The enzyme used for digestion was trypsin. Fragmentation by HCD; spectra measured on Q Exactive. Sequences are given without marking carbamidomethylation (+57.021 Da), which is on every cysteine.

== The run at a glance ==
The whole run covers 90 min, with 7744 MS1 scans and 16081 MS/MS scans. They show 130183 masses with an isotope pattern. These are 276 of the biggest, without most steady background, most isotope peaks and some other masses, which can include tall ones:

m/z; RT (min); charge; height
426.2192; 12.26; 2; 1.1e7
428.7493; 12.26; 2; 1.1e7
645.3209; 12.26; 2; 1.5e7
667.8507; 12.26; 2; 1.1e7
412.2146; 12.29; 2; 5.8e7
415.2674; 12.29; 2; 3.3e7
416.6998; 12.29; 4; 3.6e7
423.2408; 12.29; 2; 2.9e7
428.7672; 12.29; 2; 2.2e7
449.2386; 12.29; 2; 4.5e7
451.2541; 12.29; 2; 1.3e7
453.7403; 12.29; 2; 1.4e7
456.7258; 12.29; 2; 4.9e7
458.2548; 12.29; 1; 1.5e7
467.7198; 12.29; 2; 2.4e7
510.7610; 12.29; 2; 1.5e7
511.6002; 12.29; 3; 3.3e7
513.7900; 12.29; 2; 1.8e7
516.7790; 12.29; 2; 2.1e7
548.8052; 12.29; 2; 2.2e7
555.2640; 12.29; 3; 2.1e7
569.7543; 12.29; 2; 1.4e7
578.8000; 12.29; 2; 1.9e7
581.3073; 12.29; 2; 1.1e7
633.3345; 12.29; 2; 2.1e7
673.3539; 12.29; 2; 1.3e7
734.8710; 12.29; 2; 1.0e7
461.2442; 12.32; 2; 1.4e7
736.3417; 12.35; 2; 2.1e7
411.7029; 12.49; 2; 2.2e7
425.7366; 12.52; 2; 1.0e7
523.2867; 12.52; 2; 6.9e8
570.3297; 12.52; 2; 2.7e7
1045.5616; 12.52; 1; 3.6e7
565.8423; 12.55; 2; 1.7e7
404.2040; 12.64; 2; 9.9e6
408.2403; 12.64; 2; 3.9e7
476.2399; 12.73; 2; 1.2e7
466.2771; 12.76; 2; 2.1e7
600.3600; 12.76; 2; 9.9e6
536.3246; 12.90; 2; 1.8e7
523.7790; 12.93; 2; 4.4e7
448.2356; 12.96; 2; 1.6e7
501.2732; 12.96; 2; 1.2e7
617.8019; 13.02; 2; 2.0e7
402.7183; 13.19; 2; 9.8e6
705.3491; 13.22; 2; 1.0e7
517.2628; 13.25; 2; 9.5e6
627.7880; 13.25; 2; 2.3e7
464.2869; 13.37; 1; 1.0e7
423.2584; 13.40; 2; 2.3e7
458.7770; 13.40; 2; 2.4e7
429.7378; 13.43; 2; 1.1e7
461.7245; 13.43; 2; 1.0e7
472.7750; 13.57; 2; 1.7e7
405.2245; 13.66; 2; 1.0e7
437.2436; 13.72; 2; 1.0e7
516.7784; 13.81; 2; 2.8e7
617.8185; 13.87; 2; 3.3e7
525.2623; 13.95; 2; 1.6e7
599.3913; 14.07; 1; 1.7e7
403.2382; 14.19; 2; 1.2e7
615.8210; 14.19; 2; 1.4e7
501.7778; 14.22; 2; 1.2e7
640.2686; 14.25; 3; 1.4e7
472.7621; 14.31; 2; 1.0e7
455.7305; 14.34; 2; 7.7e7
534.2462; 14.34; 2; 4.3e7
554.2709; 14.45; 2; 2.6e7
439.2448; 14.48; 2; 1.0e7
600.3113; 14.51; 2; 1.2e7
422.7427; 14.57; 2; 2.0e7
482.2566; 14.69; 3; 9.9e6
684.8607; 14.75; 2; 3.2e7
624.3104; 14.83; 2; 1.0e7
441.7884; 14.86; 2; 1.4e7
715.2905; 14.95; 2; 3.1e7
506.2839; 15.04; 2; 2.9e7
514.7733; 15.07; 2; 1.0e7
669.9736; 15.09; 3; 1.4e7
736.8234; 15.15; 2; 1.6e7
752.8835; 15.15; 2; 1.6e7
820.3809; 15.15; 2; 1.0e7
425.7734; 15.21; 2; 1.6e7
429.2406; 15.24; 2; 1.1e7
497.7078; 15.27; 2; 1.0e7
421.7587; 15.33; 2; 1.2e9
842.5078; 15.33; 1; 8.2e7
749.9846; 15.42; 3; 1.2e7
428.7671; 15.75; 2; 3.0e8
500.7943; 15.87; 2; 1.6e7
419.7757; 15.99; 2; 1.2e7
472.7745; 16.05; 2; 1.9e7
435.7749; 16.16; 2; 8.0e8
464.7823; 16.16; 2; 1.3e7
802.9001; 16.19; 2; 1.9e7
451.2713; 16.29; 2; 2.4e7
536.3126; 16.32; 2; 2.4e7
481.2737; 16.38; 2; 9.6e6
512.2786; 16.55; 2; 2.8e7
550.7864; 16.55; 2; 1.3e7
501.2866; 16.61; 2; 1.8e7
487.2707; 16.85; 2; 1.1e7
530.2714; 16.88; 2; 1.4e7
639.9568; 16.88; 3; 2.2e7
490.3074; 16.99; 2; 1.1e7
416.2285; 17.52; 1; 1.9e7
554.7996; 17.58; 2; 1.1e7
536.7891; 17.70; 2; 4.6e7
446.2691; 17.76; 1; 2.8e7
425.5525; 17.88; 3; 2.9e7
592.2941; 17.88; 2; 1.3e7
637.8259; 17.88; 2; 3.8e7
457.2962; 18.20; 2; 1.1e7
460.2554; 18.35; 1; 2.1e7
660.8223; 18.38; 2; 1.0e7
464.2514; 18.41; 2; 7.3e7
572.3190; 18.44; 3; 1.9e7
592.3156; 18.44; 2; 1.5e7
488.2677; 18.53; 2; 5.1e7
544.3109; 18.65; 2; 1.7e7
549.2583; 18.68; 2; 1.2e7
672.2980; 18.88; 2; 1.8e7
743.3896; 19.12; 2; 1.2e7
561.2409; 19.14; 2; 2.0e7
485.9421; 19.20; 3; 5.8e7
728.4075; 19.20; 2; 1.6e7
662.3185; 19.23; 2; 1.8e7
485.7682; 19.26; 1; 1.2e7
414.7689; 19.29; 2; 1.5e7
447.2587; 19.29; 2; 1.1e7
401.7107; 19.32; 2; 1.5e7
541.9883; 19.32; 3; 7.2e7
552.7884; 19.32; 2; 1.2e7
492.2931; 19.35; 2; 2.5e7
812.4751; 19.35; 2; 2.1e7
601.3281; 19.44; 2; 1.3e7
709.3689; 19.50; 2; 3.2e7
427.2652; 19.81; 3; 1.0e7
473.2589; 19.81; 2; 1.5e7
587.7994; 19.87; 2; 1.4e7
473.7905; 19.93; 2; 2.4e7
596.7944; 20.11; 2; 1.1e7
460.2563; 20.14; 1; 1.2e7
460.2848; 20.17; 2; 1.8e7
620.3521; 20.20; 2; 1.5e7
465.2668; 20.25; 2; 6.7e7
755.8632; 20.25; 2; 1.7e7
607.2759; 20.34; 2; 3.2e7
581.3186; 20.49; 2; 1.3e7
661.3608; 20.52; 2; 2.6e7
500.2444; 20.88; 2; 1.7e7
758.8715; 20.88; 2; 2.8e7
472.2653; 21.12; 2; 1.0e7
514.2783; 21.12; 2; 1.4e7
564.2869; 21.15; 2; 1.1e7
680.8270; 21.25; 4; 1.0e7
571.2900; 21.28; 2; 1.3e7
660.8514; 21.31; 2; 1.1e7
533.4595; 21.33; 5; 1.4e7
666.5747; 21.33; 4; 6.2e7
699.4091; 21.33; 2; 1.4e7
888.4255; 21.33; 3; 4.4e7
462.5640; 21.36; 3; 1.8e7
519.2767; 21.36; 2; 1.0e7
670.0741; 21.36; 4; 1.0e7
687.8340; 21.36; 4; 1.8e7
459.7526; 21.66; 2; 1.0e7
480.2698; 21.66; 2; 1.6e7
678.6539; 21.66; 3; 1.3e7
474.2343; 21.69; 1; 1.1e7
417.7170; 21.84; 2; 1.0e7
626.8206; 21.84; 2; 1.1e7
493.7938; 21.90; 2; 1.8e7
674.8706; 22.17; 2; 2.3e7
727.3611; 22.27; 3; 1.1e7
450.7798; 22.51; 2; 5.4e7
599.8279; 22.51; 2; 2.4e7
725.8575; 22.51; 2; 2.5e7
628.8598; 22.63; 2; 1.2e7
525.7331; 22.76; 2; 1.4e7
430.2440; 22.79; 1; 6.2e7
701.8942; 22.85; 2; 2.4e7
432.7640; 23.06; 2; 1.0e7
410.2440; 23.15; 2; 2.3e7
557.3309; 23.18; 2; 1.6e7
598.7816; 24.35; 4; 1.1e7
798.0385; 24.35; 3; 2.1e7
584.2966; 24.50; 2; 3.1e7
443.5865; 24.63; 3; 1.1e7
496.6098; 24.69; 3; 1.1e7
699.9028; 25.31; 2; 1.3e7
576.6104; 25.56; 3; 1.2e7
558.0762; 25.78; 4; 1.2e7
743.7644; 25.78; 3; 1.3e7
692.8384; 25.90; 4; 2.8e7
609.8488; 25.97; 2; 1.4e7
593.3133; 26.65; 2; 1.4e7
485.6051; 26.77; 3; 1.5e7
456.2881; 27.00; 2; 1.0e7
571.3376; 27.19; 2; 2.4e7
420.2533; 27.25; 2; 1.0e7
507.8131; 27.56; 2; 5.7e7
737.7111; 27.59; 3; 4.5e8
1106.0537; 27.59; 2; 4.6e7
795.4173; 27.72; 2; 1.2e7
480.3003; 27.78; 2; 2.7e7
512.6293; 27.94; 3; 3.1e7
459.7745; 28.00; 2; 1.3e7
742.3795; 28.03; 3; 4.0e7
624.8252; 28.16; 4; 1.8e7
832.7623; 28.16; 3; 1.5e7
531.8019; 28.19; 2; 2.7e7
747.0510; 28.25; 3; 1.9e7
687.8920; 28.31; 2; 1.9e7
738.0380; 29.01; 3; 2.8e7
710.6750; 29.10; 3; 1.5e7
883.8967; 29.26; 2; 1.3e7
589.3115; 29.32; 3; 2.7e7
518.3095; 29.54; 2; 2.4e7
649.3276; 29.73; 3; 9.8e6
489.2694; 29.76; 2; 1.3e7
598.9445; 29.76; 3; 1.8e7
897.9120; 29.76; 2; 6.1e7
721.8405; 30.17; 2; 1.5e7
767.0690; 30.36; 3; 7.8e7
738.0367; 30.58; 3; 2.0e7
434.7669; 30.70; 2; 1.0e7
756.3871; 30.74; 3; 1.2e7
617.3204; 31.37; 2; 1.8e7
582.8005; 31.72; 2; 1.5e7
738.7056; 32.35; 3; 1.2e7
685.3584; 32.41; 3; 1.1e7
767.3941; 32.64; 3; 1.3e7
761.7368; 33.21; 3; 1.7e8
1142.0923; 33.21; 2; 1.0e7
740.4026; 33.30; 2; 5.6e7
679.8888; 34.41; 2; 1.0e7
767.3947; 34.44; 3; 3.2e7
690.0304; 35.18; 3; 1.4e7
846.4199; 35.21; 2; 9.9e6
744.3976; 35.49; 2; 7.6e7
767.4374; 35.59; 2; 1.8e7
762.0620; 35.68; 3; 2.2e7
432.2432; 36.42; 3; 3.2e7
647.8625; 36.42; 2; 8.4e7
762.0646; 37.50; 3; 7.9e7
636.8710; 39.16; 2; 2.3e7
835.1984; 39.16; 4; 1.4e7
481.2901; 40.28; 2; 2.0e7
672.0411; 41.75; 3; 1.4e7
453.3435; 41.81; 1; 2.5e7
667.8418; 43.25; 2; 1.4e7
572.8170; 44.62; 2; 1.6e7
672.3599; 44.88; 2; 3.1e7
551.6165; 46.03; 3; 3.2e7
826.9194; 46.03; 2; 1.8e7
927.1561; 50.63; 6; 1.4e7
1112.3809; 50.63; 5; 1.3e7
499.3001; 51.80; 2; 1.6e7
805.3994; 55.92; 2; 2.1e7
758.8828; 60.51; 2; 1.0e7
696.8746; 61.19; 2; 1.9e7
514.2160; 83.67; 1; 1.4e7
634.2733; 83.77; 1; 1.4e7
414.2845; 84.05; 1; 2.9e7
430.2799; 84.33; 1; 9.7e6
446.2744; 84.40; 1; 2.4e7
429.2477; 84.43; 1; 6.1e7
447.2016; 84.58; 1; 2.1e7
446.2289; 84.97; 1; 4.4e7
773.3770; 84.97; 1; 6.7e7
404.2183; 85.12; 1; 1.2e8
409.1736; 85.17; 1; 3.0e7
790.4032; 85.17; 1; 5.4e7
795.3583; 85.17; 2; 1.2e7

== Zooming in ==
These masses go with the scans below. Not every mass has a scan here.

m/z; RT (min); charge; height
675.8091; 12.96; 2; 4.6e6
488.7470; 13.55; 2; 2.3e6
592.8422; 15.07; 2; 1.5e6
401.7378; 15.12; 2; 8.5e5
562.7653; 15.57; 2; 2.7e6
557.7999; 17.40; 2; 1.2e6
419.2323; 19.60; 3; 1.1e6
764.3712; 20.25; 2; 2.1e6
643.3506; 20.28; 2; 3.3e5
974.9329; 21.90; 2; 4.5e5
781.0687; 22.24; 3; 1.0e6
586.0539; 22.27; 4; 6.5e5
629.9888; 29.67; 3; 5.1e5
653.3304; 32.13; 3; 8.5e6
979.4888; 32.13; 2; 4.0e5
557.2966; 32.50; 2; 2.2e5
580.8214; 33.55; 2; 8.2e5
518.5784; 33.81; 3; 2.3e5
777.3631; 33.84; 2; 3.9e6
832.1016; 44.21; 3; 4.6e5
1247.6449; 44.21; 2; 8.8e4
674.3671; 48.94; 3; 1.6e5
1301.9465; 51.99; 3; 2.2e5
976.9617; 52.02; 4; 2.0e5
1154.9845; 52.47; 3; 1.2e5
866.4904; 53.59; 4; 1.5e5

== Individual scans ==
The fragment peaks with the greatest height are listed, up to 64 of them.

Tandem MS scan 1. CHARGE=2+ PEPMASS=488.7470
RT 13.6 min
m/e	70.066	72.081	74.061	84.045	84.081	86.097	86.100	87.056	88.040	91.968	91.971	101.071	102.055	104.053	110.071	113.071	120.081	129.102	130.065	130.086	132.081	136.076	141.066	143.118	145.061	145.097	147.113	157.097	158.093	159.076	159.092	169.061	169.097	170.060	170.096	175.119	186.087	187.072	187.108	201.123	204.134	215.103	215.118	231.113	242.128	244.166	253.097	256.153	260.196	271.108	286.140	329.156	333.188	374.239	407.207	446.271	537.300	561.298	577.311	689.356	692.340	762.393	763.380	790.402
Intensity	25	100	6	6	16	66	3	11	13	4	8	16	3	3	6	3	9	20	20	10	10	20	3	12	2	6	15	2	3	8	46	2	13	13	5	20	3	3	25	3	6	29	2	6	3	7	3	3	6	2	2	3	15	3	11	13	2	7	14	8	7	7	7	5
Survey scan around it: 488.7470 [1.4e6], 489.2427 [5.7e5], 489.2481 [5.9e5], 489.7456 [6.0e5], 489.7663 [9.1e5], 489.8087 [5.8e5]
Annotated peaks: 175.119 y1; 333.188 y3; 446.271 y4; 561.298 y5; 689.356 y6; 790.402 y7; 158.093 y1-NH3; 286.140 int DLG; 74.061 imm. T; 84.045 imm. Q-NH3; 86.097 imm. L/I; 88.040 imm. D; 101.071 imm. Q; 159.092 imm. W
Proposed sequence: WTQDLGTR
Match probability: 95%

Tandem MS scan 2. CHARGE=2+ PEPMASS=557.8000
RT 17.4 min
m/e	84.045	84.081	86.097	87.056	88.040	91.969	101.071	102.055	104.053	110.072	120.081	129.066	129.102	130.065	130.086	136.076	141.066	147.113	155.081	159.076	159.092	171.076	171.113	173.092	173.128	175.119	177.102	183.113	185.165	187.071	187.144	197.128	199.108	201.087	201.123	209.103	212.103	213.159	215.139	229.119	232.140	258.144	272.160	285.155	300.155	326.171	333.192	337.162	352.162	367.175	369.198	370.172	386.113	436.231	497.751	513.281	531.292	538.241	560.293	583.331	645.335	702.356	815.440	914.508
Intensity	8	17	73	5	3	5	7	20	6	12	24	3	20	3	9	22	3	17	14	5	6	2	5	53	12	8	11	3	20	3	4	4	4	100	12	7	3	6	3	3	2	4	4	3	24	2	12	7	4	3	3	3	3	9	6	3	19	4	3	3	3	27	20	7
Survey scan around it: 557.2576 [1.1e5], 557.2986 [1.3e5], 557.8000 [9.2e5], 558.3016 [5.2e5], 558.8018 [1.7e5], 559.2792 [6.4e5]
Annotated peaks: 147.113 y1; 333.192 y2; 531.292 y4; 645.335 y5; 702.356 y6; 815.440 y7; 914.508 y8; 201.087 b2; 300.155 b3; 129.102 y1-H2O; 130.086 y1-NH3; 513.281 y4-H2O; 173.092 a2; 272.160 a3; 171.113 int IG; 185.165 int VI-CO; 199.108 int PT; 201.123 int EV-CO; 212.103 int NP; 213.159 int VI; 229.119 int EV; 285.155 int IGN; 370.172 int GNPT; 84.045 imm. E-H2O; 84.081 imm. K-NH3; 86.097 imm. L/I; 87.056 imm. N; 102.055 imm. E; 159.092 imm. W
Proposed sequence: AEVIGNPTWK
Match probability: 99%

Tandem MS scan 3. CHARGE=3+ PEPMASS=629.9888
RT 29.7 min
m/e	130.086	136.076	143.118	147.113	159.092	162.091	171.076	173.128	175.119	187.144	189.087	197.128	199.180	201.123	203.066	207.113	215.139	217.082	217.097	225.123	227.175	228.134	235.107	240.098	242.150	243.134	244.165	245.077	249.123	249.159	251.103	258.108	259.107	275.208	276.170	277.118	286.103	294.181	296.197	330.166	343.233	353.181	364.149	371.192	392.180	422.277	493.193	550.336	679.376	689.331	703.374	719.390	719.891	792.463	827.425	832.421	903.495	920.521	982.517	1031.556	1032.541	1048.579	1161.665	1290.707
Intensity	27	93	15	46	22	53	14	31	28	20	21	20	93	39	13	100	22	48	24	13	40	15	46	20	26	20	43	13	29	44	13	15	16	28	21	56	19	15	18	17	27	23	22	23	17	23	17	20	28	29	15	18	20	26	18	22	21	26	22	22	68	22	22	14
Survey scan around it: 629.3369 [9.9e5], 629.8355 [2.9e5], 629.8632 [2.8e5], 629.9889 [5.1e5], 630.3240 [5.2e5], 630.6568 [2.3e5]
Annotated peaks: 147.113 y1; 275.208 y2; 422.277 y3; 550.336 y4; 679.376 y5; 792.463 y6; 920.521 y7; 1048.579 y8; 1161.665 y9; 1290.707 y10; 719.390 y11++; 827.425 y13++; 235.107 b2; 130.086 y1-NH3; 903.495 y7-NH3; 1031.556 y8-NH3; 217.097 b2-H2O; 207.113 a2; 353.181 int ELQ-H2O; 364.149 int SEF; 371.192 int ELQ; 493.193 int SEFE; 719.891 y11++ M+1
Proposed sequence: FSSEFELQQLEQFKK
Match probability: 99%

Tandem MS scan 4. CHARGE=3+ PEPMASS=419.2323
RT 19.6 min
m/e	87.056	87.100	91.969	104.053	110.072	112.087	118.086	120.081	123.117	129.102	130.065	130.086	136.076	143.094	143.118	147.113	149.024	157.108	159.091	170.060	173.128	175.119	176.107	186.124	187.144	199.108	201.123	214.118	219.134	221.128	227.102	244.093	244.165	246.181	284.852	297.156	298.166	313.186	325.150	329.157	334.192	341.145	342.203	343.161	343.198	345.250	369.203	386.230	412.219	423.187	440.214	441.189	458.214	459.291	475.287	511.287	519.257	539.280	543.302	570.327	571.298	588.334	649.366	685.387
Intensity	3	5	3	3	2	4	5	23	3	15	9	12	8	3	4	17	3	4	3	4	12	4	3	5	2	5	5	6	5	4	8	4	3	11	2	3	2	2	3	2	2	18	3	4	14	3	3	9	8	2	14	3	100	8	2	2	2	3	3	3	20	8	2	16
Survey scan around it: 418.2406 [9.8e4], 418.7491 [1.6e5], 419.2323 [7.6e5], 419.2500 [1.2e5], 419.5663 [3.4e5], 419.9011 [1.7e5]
Annotated peaks: 147.113 y1; 246.181 y2; 345.250 y3; 173.128 y3++; 459.291 y4; 588.334 y5; 685.387 y6; 343.198 y6++; 458.214 b3; 571.298 b4; 129.102 y1-H2O; 130.086 y1-NH3; 570.327 y5-H2O; 334.192 y6-H2O++; 441.189 b3-NH3; 543.302 a4; 186.124 int NV-CO; 199.108 int PE-CO; 214.118 int NV; 227.102 int PE; 244.093 int EN; 313.186 int NVV; 325.150 int ENV-H2O; 341.145 int PEN; 343.161 int ENV; 440.214 int PENV; 539.280 int PENVV; 87.056 imm. N; 112.087 imm. R-NH3; 159.091 imm. W
Proposed sequence: RWN[+0.9840]LPENVVK
Match probability: 98%

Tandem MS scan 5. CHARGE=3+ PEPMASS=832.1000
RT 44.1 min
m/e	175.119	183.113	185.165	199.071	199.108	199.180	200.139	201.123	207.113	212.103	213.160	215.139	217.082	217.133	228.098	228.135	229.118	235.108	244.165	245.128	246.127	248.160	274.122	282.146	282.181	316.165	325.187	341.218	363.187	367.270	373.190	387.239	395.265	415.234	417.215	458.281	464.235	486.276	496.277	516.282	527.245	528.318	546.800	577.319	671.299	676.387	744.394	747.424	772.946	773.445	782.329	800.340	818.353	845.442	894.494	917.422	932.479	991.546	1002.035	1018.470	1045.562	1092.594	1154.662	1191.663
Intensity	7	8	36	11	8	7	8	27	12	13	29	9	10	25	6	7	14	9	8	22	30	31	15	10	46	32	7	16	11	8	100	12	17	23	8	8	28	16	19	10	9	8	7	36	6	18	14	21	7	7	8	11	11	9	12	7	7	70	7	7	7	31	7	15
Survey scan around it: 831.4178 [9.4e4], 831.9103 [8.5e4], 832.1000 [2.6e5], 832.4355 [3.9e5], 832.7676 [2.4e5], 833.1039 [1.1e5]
Annotated peaks: 248.160 y2; 363.187 y3; 464.235 y4; 577.319 y5; 676.387 y6; 747.424 y7; 894.494 y8; 991.546 y9; 496.277 y9++; 1092.594 y10; 546.800 y10++; 1191.663 y11; 213.160 b2; 373.190 b3; 486.276 b4; 185.165 a2; 458.281 a4; 183.113 int VT-H2O; 199.071 int SE-H2O; 199.108 int PT; 201.123 int VT; 215.139 int IT; 217.082 int SE; 217.133 int PF-CO; 229.118 int EV; 245.128 int PF; 246.127 int CI-CO; 274.122 int CI; 316.165 int PFA; 415.234 int PFAV; 417.215 int TPFA; 528.318 int PFAVI
Proposed sequence: LVCIPTTSGTGSEVTPFAVITDTK
Match probability: 99%

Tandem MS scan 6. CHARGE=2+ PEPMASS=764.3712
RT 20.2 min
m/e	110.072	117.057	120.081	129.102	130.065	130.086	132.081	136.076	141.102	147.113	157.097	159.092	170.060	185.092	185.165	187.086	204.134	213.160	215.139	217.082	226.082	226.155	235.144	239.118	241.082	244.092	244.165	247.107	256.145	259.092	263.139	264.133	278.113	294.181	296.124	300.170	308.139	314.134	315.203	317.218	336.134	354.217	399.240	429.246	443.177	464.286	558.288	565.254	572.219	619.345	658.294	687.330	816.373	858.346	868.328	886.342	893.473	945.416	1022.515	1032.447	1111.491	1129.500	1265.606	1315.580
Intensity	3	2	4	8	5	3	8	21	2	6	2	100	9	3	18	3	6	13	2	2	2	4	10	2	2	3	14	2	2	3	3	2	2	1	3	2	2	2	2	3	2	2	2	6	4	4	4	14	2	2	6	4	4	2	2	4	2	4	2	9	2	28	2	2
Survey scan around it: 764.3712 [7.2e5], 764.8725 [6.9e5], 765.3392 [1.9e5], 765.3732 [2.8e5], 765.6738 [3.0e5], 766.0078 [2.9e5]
Annotated peaks: 147.113 y1; 244.165 y2; 315.203 y3; 687.330 y7; 816.373 y8; 945.416 y9; 1032.447 y10; 1129.500 y11; 565.254 y11++; 1315.580 y12; 658.294 y12++; 213.160 b2; 399.240 b3; 129.102 y1-H2O; 130.086 y1-NH3; 226.155 y2-H2O; 1111.491 y11-H2O; 185.165 a2; 157.097 int PS-CO; 185.092 int PS; 217.082 int SE; 241.082 int EE-H2O; 244.092 int DGA; 259.092 int EE; 296.124 int PSE-H2O; 300.170 int LW; 314.134 int PSE; 443.177 int PSEE; 159.092 imm. W
Proposed sequence: VLWPSEEAEDGAPK
Match probability: 99%

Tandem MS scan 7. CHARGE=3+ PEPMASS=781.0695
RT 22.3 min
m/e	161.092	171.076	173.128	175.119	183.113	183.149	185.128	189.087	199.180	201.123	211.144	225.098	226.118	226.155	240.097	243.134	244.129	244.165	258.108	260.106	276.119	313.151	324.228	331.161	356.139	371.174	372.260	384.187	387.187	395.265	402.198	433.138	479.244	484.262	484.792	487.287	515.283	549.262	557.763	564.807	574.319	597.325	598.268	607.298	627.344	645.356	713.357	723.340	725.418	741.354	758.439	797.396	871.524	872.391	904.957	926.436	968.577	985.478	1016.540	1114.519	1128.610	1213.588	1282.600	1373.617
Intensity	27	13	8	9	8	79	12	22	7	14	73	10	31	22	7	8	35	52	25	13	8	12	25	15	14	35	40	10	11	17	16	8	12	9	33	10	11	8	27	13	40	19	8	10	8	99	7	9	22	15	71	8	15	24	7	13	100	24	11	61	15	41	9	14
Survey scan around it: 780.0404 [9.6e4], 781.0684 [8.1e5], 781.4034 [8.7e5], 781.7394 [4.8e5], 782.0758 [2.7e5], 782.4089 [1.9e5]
Annotated peaks: 244.165 y2; 372.260 y3; 487.287 y4; 574.319 y5; 645.356 y6; 758.439 y7; 871.524 y8; 968.577 y9; 484.792 y9++; 1128.610 y10; 564.807 y10++; 189.087 b2; 276.119 b3; 741.354 b7; 872.391 b8; 985.478 b9; 1114.519 b10; 557.763 b10++; 1213.588 b11; 607.298 b11++; 1373.617 b12; 226.155 y2-H2O; 627.344 y6-H2O; 171.076 b2-H2O; 258.108 b3-H2O; 723.340 b7-H2O; 161.092 a2; 713.357 a7; 173.128 int SL-CO; 183.113 int SL-H2O; 183.149 int PL-CO; 185.128 int IA; 201.123 int SL; 211.144 int PL; 225.098 int SH; 243.134 int LE; 244.129 int DK; 260.106 int VC; 313.151 int SDK-H2O; 324.228 int PLI; 331.161 int SDK; 356.139 int SHM; 371.174 int CPL; 387.187 int IASD; 395.265 int PLIA; 402.198 int ASDK; 484.262 int CPLI; 597.325 int PLIASD
Proposed sequence: TSSLQSHMLEVCPLIASDKPK
Match probability: 99%

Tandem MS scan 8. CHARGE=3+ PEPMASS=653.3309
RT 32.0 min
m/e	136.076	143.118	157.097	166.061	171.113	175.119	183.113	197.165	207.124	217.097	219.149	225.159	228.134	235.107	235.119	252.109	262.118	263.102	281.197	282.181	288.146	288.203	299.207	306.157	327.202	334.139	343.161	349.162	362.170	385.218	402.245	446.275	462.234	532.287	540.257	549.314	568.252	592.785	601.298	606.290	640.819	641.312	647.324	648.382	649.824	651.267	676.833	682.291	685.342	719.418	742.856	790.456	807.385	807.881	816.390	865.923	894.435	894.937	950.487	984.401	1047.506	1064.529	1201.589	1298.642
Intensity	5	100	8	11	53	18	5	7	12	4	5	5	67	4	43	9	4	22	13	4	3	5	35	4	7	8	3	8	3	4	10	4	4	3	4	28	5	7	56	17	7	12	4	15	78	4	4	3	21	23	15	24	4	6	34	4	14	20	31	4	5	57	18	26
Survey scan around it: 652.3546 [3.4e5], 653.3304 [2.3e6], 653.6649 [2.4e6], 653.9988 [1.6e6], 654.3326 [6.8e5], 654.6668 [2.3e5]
Annotated peaks: 175.119 y1; 288.203 y2; 402.245 y3; 549.314 y4; 648.382 y5; 719.418 y6; 790.456 y7; 950.487 y8; 1064.529 y9; 1201.589 y10; 601.298 y10++; 1298.642 y11; 649.824 y11++; 685.342 y12++; 742.856 y13++; 816.390 y14++; 865.923 y15++; 171.113 b2; 228.134 b3; 327.202 b4; 385.218 y3-NH3; 532.287 y4-NH3; 1047.506 y9-NH3; 592.785 y10-NH3++; 641.312 y11-NH3++; 676.833 y12-NH3++; 807.385 y14-H2O++; 807.881 y14-NH3++; 143.118 a2; 299.207 a4; 647.324 p-H2O+++; 157.097 int GV; 207.124 int PH-CO; 235.107 int FD-CO; 235.119 int PH; 252.109 int HN; 262.118 int FN; 263.102 int FD; 306.157 int APH; 334.139 int FDA; 349.162 int PHN; 362.170 int VFD; 651.267 int PHNCAA
Proposed sequence: GLGVFDAPHNCAAVFNLR
Match probability: 99%

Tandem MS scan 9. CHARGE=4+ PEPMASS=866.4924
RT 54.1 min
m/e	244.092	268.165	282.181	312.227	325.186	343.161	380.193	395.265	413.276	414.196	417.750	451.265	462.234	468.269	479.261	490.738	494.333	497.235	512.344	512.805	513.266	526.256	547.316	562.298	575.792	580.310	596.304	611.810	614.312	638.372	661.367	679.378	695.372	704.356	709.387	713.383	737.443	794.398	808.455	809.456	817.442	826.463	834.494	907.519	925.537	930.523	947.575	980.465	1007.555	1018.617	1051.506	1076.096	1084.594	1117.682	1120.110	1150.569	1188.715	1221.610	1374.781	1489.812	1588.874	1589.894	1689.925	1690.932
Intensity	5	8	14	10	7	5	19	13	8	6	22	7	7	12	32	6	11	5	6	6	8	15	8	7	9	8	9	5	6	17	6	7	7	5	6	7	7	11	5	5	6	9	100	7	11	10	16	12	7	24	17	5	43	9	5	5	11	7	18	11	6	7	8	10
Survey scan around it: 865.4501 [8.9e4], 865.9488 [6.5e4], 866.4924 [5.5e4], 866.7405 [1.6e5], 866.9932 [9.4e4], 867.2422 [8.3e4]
Annotated peaks: 468.269 y4; 638.372 y6; 737.443 y7; 834.494 y8; 417.750 y8++; 947.575 y9; 1018.617 y10; 1117.682 y11; 1188.715 y12; 1374.781 y14; 1489.812 y15; 1588.874 y16; 1689.925 y17; 1007.555 y20++; 1084.594 y22++; 1120.110 y23++; 312.227 b3; 413.276 b4; 512.344 b5; 826.463 b8; 925.537 b9; 679.378 y14-NH3++; 395.265 b4-H2O; 494.333 b5-H2O; 808.455 b8-H2O; 907.519 b9-H2O; 244.092 int DQ; 268.165 int PVA; 282.181 int LAP; 325.186 int PQV; 343.161 int DQV; 380.193 int PGPQ; 414.196 int VADQ; 479.261 int PGPQV; 580.310 int PGPQVT; 1690.932 y17 M+1
Proposed sequence: LVVTVADQVVSLAPGPQVTVDGEAVALPVAVGHVR
Match probability: 99%

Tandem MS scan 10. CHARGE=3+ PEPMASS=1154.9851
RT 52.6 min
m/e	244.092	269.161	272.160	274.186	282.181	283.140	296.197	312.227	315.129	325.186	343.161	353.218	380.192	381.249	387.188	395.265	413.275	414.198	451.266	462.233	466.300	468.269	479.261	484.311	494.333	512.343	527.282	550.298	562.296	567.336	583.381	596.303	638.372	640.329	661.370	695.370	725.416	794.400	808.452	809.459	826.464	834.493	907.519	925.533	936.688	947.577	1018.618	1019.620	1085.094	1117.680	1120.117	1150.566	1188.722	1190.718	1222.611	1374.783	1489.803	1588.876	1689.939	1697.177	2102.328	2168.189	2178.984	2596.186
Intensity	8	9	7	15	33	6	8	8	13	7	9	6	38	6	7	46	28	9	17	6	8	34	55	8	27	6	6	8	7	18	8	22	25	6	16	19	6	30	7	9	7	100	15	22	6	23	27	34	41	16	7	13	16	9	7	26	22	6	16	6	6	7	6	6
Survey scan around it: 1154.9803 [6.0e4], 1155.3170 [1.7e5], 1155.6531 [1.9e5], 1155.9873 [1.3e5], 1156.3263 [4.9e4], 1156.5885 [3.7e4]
The same neutral mass as scan 9, at another charge. Recurring here: that scan's y10, y11, y12, y14, y15, y16, y17 and y23++.
Annotated peaks: 274.186 y2; 468.269 y4; 567.336 y5; 638.372 y6; 834.493 y8; 947.577 y9; 1018.618 y10; 1117.680 y11; 1188.722 y12; 1374.783 y14; 1489.803 y15; 1588.876 y16; 1689.939 y17; 2168.189 y22; 1120.117 y23++; 312.227 b3; 413.275 b4; 512.343 b5; 583.381 b6; 826.464 b8; 925.533 b9; 395.265 b4-H2O; 494.333 b5-H2O; 808.452 b8-H2O; 907.519 b9-H2O; 244.092 int DQ; 272.160 int TVA; 282.181 int LAP; 283.140 int GPQ; 315.129 int ADQ; 325.186 int PQV; 343.161 int DQV; 380.192 int PGPQ; 381.249 int VALP; 387.188 int TVAD; 414.198 int VADQ; 479.261 int PGPQV; 640.329 int PQVTVD; 1019.620 y10 M+1
Proposed sequence: LVVTVADQVVSLAPGPQVTVDGEAVALPVAVGHVR
Match probability: 99%

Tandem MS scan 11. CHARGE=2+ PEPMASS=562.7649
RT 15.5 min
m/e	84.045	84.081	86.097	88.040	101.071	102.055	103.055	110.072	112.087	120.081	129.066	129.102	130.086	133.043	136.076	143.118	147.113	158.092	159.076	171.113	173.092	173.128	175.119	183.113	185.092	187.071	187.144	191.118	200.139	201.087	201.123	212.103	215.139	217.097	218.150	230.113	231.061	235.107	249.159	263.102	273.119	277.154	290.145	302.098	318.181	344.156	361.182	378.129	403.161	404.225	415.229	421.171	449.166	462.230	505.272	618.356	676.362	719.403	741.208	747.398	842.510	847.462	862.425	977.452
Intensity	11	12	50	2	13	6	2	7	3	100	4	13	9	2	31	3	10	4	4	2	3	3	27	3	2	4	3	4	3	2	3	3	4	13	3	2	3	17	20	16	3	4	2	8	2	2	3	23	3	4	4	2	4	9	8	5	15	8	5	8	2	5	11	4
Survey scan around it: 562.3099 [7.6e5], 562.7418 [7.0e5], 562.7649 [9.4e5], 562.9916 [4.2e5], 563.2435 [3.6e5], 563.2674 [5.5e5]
Annotated peaks: 175.119 y1; 290.145 y2; 361.182 y3; 462.230 y4; 676.362 y6; 747.398 y7; 862.425 y8; 977.452 y9; 263.102 b2; 378.129 b3; 449.166 b4; 158.092 y1-NH3; 273.119 y2-NH3; 344.156 y3-NH3; 235.107 a2; 421.171 a4; 159.076 int DA-CO; 173.092 int TA; 187.071 int DA; 187.144 int LT-CO; 215.139 int LT; 231.061 int DD; 302.098 int DDA; 86.097 imm. L/I; 88.040 imm. D; 112.087 imm. R-NH3; 120.081 imm. F
Proposed sequence: FDDALTTADR
Match probability: 99%

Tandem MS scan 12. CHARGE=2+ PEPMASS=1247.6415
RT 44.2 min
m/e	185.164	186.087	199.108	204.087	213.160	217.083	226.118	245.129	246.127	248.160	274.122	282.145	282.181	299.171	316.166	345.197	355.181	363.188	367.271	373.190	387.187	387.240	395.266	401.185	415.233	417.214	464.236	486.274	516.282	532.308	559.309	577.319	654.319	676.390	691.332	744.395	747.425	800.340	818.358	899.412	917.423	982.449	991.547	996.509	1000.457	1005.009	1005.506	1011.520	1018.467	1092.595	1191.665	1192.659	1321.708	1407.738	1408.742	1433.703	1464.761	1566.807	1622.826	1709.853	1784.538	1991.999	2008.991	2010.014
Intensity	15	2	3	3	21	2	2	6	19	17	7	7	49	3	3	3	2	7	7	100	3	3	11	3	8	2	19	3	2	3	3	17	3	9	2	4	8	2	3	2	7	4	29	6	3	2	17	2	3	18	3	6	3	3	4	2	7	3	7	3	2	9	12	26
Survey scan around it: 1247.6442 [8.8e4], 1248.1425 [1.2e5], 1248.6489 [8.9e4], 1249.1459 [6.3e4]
The same neutral mass as scan 5, in a different charge state and at about the same time. The peaks in common include scan 5's y3, y4, y5, y6, y7, y9, y10 and y11.
Annotated peaks: 248.160 y2; 363.188 y3; 464.236 y4; 577.319 y5; 676.390 y6; 747.425 y7; 991.547 y9; 1092.595 y10; 1191.665 y11; 1407.738 y13; 1464.761 y14; 1622.826 y16; 1709.853 y17; 2008.991 y20; 1005.009 y20++; 213.160 b2; 373.190 b3; 486.274 b4; 559.309 y5-H2O; 1991.999 y20-NH3; 355.181 b3-H2O; 185.164 a2; 345.197 a3; 199.108 int PT; 217.083 int SE; 245.129 int PF; 246.127 int CI-CO; 274.122 int CI; 316.166 int PFA; 387.187 int PTTS; 415.233 int PFAV; 417.214 int TPFA; 1408.742 y13 M+1
Proposed sequence: LVCIPTTSGTGSEVTPFAVITDTK
Match probability: 99%

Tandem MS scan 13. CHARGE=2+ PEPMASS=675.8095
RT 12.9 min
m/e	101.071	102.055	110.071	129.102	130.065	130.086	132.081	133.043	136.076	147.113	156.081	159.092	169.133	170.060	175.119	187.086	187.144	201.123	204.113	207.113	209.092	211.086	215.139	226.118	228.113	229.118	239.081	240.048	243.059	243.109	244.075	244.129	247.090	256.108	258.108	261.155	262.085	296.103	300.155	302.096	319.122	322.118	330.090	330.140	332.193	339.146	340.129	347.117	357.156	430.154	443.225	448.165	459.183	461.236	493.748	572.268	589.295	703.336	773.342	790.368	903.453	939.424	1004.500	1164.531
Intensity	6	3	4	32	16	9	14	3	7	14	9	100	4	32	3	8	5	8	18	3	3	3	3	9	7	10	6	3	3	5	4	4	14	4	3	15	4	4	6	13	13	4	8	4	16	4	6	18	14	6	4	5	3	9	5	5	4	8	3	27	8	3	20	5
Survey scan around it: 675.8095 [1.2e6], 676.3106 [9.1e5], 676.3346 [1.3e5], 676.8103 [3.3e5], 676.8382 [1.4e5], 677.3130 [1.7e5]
Annotated peaks: 147.113 y1; 261.155 y2; 332.193 y3; 461.236 y4; 589.295 y5; 703.336 y6; 790.368 y7; 903.453 y8; 1004.500 y9; 1164.531 y10; 347.117 b2; 448.165 b3; 129.102 y1-H2O; 130.086 y1-NH3; 244.129 y2-NH3; 443.225 y4-H2O; 572.268 y5-NH3; 773.342 y7-NH3; 493.748 y9-H2O++; 430.154 b3-H2O; 319.122 a2; 187.144 int TI-CO; 201.123 int IS; 215.139 int TI; 243.109 int NQ; 244.075 int CT-H2O; 258.108 int QE; 262.085 int CT; 330.140 int SNQ; 459.183 int SNQE; 101.071 imm. Q; 102.055 imm. E; 133.043 imm. C(cam); 159.092 imm. W
Proposed sequence: WCTISNQEANK
Match probability: 99%

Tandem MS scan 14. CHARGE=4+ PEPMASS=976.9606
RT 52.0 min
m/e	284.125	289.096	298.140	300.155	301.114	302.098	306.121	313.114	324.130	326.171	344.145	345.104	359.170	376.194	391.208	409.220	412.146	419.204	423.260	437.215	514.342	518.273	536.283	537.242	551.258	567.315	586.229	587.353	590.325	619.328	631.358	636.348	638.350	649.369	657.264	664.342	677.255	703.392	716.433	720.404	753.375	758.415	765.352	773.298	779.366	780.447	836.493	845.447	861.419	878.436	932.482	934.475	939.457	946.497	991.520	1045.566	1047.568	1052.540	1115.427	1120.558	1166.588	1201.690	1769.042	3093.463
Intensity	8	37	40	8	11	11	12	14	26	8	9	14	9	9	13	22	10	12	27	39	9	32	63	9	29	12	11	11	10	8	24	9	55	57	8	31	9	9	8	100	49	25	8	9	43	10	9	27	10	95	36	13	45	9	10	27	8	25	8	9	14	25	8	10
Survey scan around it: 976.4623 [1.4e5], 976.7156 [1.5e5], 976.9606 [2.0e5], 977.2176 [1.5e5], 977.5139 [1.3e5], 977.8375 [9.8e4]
Annotated peaks: 423.260 y3; 567.315 y5; 638.350 y6; 753.375 y7; 939.457 y8; 1052.540 y9; 1166.588 y10; 324.130 b3; 437.215 b4; 536.283 b5; 649.369 b6; 720.404 b7; 946.497 b9; 306.121 b3-H2O; 419.204 b4-H2O; 518.273 b5-H2O; 631.358 b6-H2O; 409.220 a4; 289.096 int CQ; 298.140 int APE; 302.098 int GED; 344.145 int DLD; 586.229 int PEACQ
Proposed sequence: EHGLVIAPEACQGEDLDLLAETCESNLWDAGSYLK isolated at M+1
Match probability: 90%

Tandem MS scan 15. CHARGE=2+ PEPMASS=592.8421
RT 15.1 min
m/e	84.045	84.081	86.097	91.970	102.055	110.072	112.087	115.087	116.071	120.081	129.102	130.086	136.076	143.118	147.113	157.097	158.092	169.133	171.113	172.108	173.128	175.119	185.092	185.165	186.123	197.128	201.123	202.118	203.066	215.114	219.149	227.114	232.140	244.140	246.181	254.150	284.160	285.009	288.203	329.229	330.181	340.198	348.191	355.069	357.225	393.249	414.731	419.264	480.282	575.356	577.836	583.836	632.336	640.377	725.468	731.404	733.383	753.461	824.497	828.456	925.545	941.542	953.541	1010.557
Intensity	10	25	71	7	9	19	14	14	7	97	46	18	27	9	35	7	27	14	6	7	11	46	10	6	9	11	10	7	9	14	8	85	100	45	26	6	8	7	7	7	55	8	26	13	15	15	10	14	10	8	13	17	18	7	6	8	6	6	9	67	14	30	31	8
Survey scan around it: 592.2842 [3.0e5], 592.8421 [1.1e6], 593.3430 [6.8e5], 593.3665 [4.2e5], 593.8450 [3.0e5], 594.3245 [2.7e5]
Annotated peaks: 175.119 y1; 232.140 y2; 632.336 y6; 731.404 y7; 828.456 y8; 414.731 y8++; 941.542 y9; 244.140 b2; 357.225 b3; 640.377 b6; 753.461 b7; 824.497 b8; 953.541 b9; 1010.557 b10; 158.092 y1-NH3; 215.114 y2-NH3; 227.114 b2-NH3; 340.198 b3-NH3; 329.229 a3; 725.468 a7; 925.545 a9; 583.836 p-H2O++; 169.133 int PV-CO; 173.128 int SL-CO; 197.128 int PV; 201.123 int SL; 284.160 int PVS; 84.045 imm. E-H2O; 86.097 imm. L/I; 102.055 imm. E; 112.087 imm. R-NH3
Proposed sequence: SRLPVSLAEGR
Match probability: 99%

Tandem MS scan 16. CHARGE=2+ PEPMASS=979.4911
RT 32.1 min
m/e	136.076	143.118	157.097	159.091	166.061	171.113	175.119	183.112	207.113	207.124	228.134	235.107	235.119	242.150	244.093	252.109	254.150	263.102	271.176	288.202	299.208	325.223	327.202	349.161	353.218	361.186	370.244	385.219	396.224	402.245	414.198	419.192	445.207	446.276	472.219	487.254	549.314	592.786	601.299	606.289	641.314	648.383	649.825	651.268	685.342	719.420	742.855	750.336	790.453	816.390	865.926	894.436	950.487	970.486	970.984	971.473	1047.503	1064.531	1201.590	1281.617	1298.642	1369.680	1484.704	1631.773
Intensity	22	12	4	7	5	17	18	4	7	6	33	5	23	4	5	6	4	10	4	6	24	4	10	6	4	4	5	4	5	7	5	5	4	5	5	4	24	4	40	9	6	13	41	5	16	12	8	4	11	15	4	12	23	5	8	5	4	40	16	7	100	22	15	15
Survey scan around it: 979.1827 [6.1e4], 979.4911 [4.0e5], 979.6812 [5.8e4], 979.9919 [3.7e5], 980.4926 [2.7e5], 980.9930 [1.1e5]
Same neutral mass as scan 8, at another charge and at about the same time. Shared peaks include that scan's y10, y10++, y11, y11++, y12++, y13++, y14++ and y15++.
Annotated peaks: 175.119 y1; 288.202 y2; 402.245 y3; 549.314 y4; 648.383 y5; 719.420 y6; 790.453 y7; 950.487 y8; 1064.531 y9; 1201.590 y10; 601.299 y10++; 1298.642 y11; 649.825 y11++; 1369.680 y12; 685.342 y12++; 1484.704 y13; 742.855 y13++; 1631.773 y14; 816.390 y14++; 865.926 y15++; 171.113 b2; 228.134 b3; 327.202 b4; 271.176 y2-NH3; 385.219 y3-NH3; 1047.503 y9-NH3; 592.786 y10-NH3++; 1281.617 y11-NH3; 641.314 y11-NH3++; 143.118 a2; 299.208 a4; 970.486 p-H2O++; 970.984 p-NH3++; 157.097 int GV; 207.124 int PH-CO; 235.107 int FD-CO; 235.119 int PH; 242.150 int AAV; 252.109 int HN; 263.102 int FD; 349.161 int PHN; 361.186 int VFN; 419.192 int GVFD; 651.268 int PHNCAA
Proposed sequence: GLGVFDAPHNCAAVFNLR
Match probability: 99%

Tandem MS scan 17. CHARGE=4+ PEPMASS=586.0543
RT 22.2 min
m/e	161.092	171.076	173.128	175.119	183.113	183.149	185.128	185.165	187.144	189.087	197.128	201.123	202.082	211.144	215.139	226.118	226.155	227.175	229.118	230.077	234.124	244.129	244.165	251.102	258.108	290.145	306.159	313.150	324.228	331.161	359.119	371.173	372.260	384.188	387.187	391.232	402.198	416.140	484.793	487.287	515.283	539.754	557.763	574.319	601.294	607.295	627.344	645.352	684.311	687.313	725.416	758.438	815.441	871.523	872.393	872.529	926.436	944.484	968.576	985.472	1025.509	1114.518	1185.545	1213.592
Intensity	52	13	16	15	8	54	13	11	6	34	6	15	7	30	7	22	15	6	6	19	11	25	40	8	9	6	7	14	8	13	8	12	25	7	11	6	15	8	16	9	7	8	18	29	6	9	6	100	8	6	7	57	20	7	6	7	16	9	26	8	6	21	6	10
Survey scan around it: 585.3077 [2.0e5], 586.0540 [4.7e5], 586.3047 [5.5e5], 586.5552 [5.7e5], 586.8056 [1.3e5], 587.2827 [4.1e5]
The same neutral mass as scan 7, in a different charge state and at about the same time. Shared peaks include scan 7's y3, y4, y5, y6, y7, y8, y9 and y9++.
Annotated peaks: 244.165 y2; 372.260 y3; 487.287 y4; 574.319 y5; 645.352 y6; 758.438 y7; 871.523 y8; 968.576 y9; 484.793 y9++; 189.087 b2; 872.393 b8; 985.472 b9; 1114.518 b10; 557.763 b10++; 1213.592 b11; 607.295 b11++; 687.313 b12++; 226.155 y2-H2O; 627.344 y6-H2O; 171.076 b2-H2O; 258.108 b3-H2O; 161.092 a2; 173.128 int SL-CO; 183.113 int SL-H2O; 183.149 int PL-CO; 185.128 int IA; 201.123 int SL; 211.144 int PL; 227.175 int LI; 229.118 int EV; 244.129 int DK; 313.150 int SDK-H2O; 324.228 int PLI; 331.161 int SDK; 371.173 int CPL; 387.187 int IASD; 402.198 int ASDK; 872.529 y8 M+1
Proposed sequence: TSSLQSHMLEVCPLIASDKPK
Match probability: 99%

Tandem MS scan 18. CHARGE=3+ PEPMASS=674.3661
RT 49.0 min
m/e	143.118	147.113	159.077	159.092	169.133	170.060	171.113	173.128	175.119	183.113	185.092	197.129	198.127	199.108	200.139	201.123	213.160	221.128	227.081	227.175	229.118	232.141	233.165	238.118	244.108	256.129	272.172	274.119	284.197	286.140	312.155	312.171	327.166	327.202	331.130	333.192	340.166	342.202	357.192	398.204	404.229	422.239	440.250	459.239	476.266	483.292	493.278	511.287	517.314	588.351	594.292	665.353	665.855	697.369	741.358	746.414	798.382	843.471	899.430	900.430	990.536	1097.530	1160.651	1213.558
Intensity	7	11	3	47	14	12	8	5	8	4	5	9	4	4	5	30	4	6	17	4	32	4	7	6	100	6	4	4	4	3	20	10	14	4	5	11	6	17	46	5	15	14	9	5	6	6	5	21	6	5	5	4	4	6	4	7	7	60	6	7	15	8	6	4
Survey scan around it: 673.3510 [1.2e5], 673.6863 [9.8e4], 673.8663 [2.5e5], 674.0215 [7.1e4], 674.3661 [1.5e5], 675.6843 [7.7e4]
Annotated peaks: 147.113 y1; 333.192 y2; 517.314 y4; 588.351 y5; 746.414 y7; 843.471 y8; 422.239 y8++; 990.536 y9; 1160.651 y11; 404.229 b4; 459.239 b8++; 665.353 y12-NH3++; 238.118 int PSA-H2O; 256.129 int PSA; 327.166 int PSAA; 327.202 int AALA; 357.192 int WGL; 440.250 int PSAAL; 511.287 int PSAALA; 159.092 imm. W; 665.855 y12-NH3++ M+1
Proposed sequence: FAKGNRWGLFPSAALAWK isolated at M+1
Match probability: 70%
Next best: FAKGN[+0.9840]RWGLFPSAALAWK, probability 20%
The 1 Da shift has two readings: isotope or deamidation.

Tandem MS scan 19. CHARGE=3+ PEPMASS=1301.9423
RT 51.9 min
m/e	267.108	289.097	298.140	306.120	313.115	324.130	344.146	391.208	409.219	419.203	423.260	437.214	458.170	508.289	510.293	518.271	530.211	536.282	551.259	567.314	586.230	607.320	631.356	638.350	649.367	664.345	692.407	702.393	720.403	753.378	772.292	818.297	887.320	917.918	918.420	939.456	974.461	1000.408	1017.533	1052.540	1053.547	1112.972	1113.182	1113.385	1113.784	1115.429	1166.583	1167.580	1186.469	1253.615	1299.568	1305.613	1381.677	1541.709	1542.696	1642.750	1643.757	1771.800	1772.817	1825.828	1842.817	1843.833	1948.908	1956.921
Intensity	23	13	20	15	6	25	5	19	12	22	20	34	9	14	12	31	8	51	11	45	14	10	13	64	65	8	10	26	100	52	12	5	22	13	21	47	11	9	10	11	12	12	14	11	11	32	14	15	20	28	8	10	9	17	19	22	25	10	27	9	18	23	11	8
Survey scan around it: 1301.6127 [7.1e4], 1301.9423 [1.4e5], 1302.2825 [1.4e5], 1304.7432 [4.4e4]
Annotated peaks: 423.260 y3; 510.293 y4; 567.314 y5; 638.350 y6; 753.378 y7; 939.456 y8; 1052.540 y9; 1166.583 y10; 1253.615 y11; 1542.696 y13; 267.108 b2; 324.130 b3; 437.214 b4; 536.282 b5; 649.367 b6; 720.403 b7; 1017.533 b10; 1305.613 b12; 917.918 b17++; 974.461 b18++; 306.120 b3-H2O; 419.203 b4-H2O; 518.271 b5-H2O; 631.356 b6-H2O; 702.393 b7-H2O; 409.219 a4; 508.289 a5; 692.407 a7; 289.097 int CQ; 298.140 int APE; 344.146 int DLD; 458.170 int PEAC; 586.230 int PEACQ; 918.420 b17++ M+1; 1053.547 y9 M+1; 1167.580 y10 M+1
Proposed sequence: EHGLVIAPEACQGEDLDLLAETCESNLWDAGSYLK
Match probability: 65%
Next best: EHGLVIAPEACQGEDLDLLAETCQSNLWDAGSYLK isolated at M+1, probability 35%
Different peptides fit this precursor.

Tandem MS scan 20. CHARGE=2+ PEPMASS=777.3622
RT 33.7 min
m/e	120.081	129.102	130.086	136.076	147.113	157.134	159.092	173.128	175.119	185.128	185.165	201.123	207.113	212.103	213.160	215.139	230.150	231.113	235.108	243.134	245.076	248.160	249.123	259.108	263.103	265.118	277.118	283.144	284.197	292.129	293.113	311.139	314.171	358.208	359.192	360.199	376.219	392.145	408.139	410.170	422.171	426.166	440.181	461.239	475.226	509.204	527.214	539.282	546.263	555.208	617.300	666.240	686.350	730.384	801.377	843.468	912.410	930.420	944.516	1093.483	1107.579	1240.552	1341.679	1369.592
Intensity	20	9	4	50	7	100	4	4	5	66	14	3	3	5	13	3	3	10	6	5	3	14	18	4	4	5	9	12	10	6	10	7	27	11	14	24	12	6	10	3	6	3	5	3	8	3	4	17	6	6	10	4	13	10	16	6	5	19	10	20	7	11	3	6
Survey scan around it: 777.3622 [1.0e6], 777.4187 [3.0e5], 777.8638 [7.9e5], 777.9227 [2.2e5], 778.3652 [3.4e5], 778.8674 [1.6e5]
Annotated peaks: 147.113 y1; 248.160 y2; 376.219 y3; 539.282 y4; 686.350 y5; 801.377 y6; 930.420 y7; 1093.483 y8; 1240.552 y9; 1369.592 y10; 185.128 b2; 314.171 b3; 461.239 b4; 129.102 y1-H2O; 130.086 y1-NH3; 230.150 y2-H2O; 358.208 y3-H2O; 359.192 y3-NH3; 912.410 y7-H2O; 157.134 a2; 215.139 int IE-CO; 235.108 int DF-CO; 243.134 int IE; 245.076 int ED; 249.123 int EF-CO; 259.108 int EF-H2O; 263.103 int DF; 265.118 int YE-CO; 277.118 int EF; 283.144 int FY-CO; 292.129 int YQ; 293.113 int YE; 311.139 int FY; 392.145 int EDF; 408.139 int YED; 422.171 int EFY-H2O; 426.166 int DFY; 440.181 int EFY; 555.208 int FYED; 120.081 imm. F; 136.076 imm. Y
Proposed sequence: AIEFYEDFYQTK
Match probability: 99%

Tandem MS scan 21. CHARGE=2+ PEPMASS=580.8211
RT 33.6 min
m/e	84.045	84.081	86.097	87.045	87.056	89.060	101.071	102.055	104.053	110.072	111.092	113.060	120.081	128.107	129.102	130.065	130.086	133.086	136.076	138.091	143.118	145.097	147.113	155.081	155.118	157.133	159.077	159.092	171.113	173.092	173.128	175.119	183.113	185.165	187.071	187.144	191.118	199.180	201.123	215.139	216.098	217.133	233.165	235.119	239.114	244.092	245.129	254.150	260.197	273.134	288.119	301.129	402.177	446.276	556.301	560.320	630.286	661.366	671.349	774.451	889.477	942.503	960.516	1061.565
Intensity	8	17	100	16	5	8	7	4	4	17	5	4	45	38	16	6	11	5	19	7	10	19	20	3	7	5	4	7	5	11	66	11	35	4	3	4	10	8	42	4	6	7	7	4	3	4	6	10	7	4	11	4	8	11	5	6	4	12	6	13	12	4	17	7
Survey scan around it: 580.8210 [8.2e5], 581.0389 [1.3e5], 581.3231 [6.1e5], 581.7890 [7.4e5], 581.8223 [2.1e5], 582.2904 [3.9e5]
Annotated peaks: 147.113 y1; 260.197 y2; 446.276 y3; 560.320 y4; 661.366 y5; 774.451 y6; 889.477 y7; 960.516 y8; 1061.565 y9; 201.123 b2; 129.102 y1-H2O; 130.086 y1-NH3; 942.503 y8-H2O; 183.113 b2-H2O; 254.150 b3-H2O; 173.128 a2; 145.097 int TA-CO; 155.081 int TA-H2O; 159.077 int AD-CO; 173.092 int TA; 187.071 int AD; 187.144 int LT-CO; 215.139 int LT; 216.098 int TN; 273.134 int NW-CO; 288.119 int TAD; 301.129 int NW; 402.177 int TNW; 84.081 imm. K-NH3; 86.097 imm. L/I; 87.056 imm. N; 159.092 imm. W
Proposed sequence: VTADLTNWLK
Match probability: 99%

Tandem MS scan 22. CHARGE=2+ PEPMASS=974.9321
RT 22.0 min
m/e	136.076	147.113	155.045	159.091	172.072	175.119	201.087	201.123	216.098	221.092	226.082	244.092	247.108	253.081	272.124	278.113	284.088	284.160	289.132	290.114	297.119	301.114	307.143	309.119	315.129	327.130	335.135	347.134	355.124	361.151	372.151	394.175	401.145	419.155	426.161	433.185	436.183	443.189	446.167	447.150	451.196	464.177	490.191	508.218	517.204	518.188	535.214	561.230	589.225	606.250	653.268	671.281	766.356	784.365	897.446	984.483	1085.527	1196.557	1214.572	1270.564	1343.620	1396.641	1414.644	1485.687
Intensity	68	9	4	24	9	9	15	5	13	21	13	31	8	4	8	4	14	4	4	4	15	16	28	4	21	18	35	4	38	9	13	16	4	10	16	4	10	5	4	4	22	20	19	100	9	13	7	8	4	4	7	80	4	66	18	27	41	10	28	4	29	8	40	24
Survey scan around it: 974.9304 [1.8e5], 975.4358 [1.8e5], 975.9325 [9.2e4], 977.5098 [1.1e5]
Annotated peaks: 147.113 y1; 307.143 y2; 394.175 y3; 451.196 y4; 508.218 y5; 671.281 y6; 784.365 y7; 897.446 y8; 984.483 y9; 1085.527 y10; 1214.572 y11; 1343.620 y12; 1414.644 y13; 1485.687 y14; 221.092 b2; 335.135 b3; 464.177 b4; 535.214 b5; 606.250 b6; 289.132 y2-H2O; 290.114 y2-NH3; 433.185 y4-H2O; 653.268 y6-H2O; 766.356 y7-H2O; 1196.557 y11-H2O; 1396.641 y13-H2O; 446.167 b4-H2O; 447.150 b4-NH3; 517.204 b5-H2O; 518.188 b5-NH3; 589.225 b6-NH3; 436.183 a4; 172.072 int GN; 201.087 int EA; 201.123 int SI; 216.098 int NE-CO; 226.082 int NE-H2O; 244.092 int NE; 272.124 int EAA; 278.113 int YGG; 297.119 int NEA-H2O; 301.114 int GNE; 315.129 int NEA; 372.151 int GNEA; 136.076 imm. Y
Proposed sequence: YGNEAAEETSILYGGSCK
Match probability: 99%

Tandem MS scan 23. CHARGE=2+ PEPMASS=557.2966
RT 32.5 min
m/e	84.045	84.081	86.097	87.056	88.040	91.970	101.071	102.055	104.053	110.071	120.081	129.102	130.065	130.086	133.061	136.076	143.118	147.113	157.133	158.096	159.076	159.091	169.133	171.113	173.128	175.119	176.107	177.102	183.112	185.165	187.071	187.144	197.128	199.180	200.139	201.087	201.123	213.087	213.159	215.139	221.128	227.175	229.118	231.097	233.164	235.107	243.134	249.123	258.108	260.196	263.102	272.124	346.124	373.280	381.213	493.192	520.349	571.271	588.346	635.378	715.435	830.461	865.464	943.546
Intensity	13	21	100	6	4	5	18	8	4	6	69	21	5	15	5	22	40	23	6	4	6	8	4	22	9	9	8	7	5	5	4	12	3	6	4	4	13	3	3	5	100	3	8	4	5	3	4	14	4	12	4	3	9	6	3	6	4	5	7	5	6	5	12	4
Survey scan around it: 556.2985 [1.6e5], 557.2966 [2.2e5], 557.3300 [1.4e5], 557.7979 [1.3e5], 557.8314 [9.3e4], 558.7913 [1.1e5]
Annotated peaks: 147.113 y1; 260.196 y2; 373.280 y3; 520.349 y4; 635.378 y5; 865.464 y7; 249.123 b2; 129.102 y1-H2O; 130.086 y1-NH3; 221.128 a2; 199.180 int LL-CO; 213.087 int TE-H2O; 227.175 int LL; 231.097 int TE; 235.107 int DF-CO; 263.102 int DF; 346.124 int TED; 493.192 int FTED; 84.045 imm. E-H2O; 84.081 imm. K-NH3; 86.097 imm. L/I; 88.040 imm. D; 102.055 imm. E; 120.081 imm. F
Proposed sequence: TFTEDFLLK
Match probability: 99%

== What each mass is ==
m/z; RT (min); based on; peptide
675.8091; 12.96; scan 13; WCTISNQEANK
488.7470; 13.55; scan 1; WTQDLGTR
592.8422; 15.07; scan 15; SRLPVSLAEGR
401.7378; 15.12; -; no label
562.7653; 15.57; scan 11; FDDALTTADR
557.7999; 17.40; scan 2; AEVIGNPTWK
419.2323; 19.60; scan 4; RWN[+0.9840]LPENVVK
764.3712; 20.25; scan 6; VLWPSEEAEDGAPK
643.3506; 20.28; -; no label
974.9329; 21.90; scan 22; YGNEAAEETSILYGGSCK
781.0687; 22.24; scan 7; TSSLQSHMLEVCPLIASDKPK
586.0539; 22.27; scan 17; TSSLQSHMLEVCPLIASDKPK
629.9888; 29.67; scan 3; FSSEFELQQLEQFKK
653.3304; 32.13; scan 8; GLGVFDAPHNCAAVFNLR
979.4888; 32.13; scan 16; GLGVFDAPHNCAAVFNLR
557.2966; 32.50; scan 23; TFTEDFLLK
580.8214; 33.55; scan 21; VTADLTNWLK
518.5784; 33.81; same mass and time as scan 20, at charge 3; AIEFYEDFYQTK
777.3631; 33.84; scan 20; AIEFYEDFYQTK
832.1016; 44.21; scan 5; LVCIPTTSGTGSEVTPFAVITDTK
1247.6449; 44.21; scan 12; LVCIPTTSGTGSEVTPFAVITDTK
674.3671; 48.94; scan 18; FAKGNRWGLFPSAALAWK isolated at M+1 (uncertain)
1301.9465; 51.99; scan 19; EHGLVIAPEACQGEDLDLLAETCESNLWDAGSYLK (uncertain)
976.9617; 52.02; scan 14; EHGLVIAPEACQGEDLDLLAETCESNLWDAGSYLK isolated at M+1
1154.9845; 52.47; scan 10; LVVTVADQVVSLAPGPQVTVDGEAVALPVAVGHVR
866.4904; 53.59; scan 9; LVVTVADQVVSLAPGPQVTVDGEAVALPVAVGHVR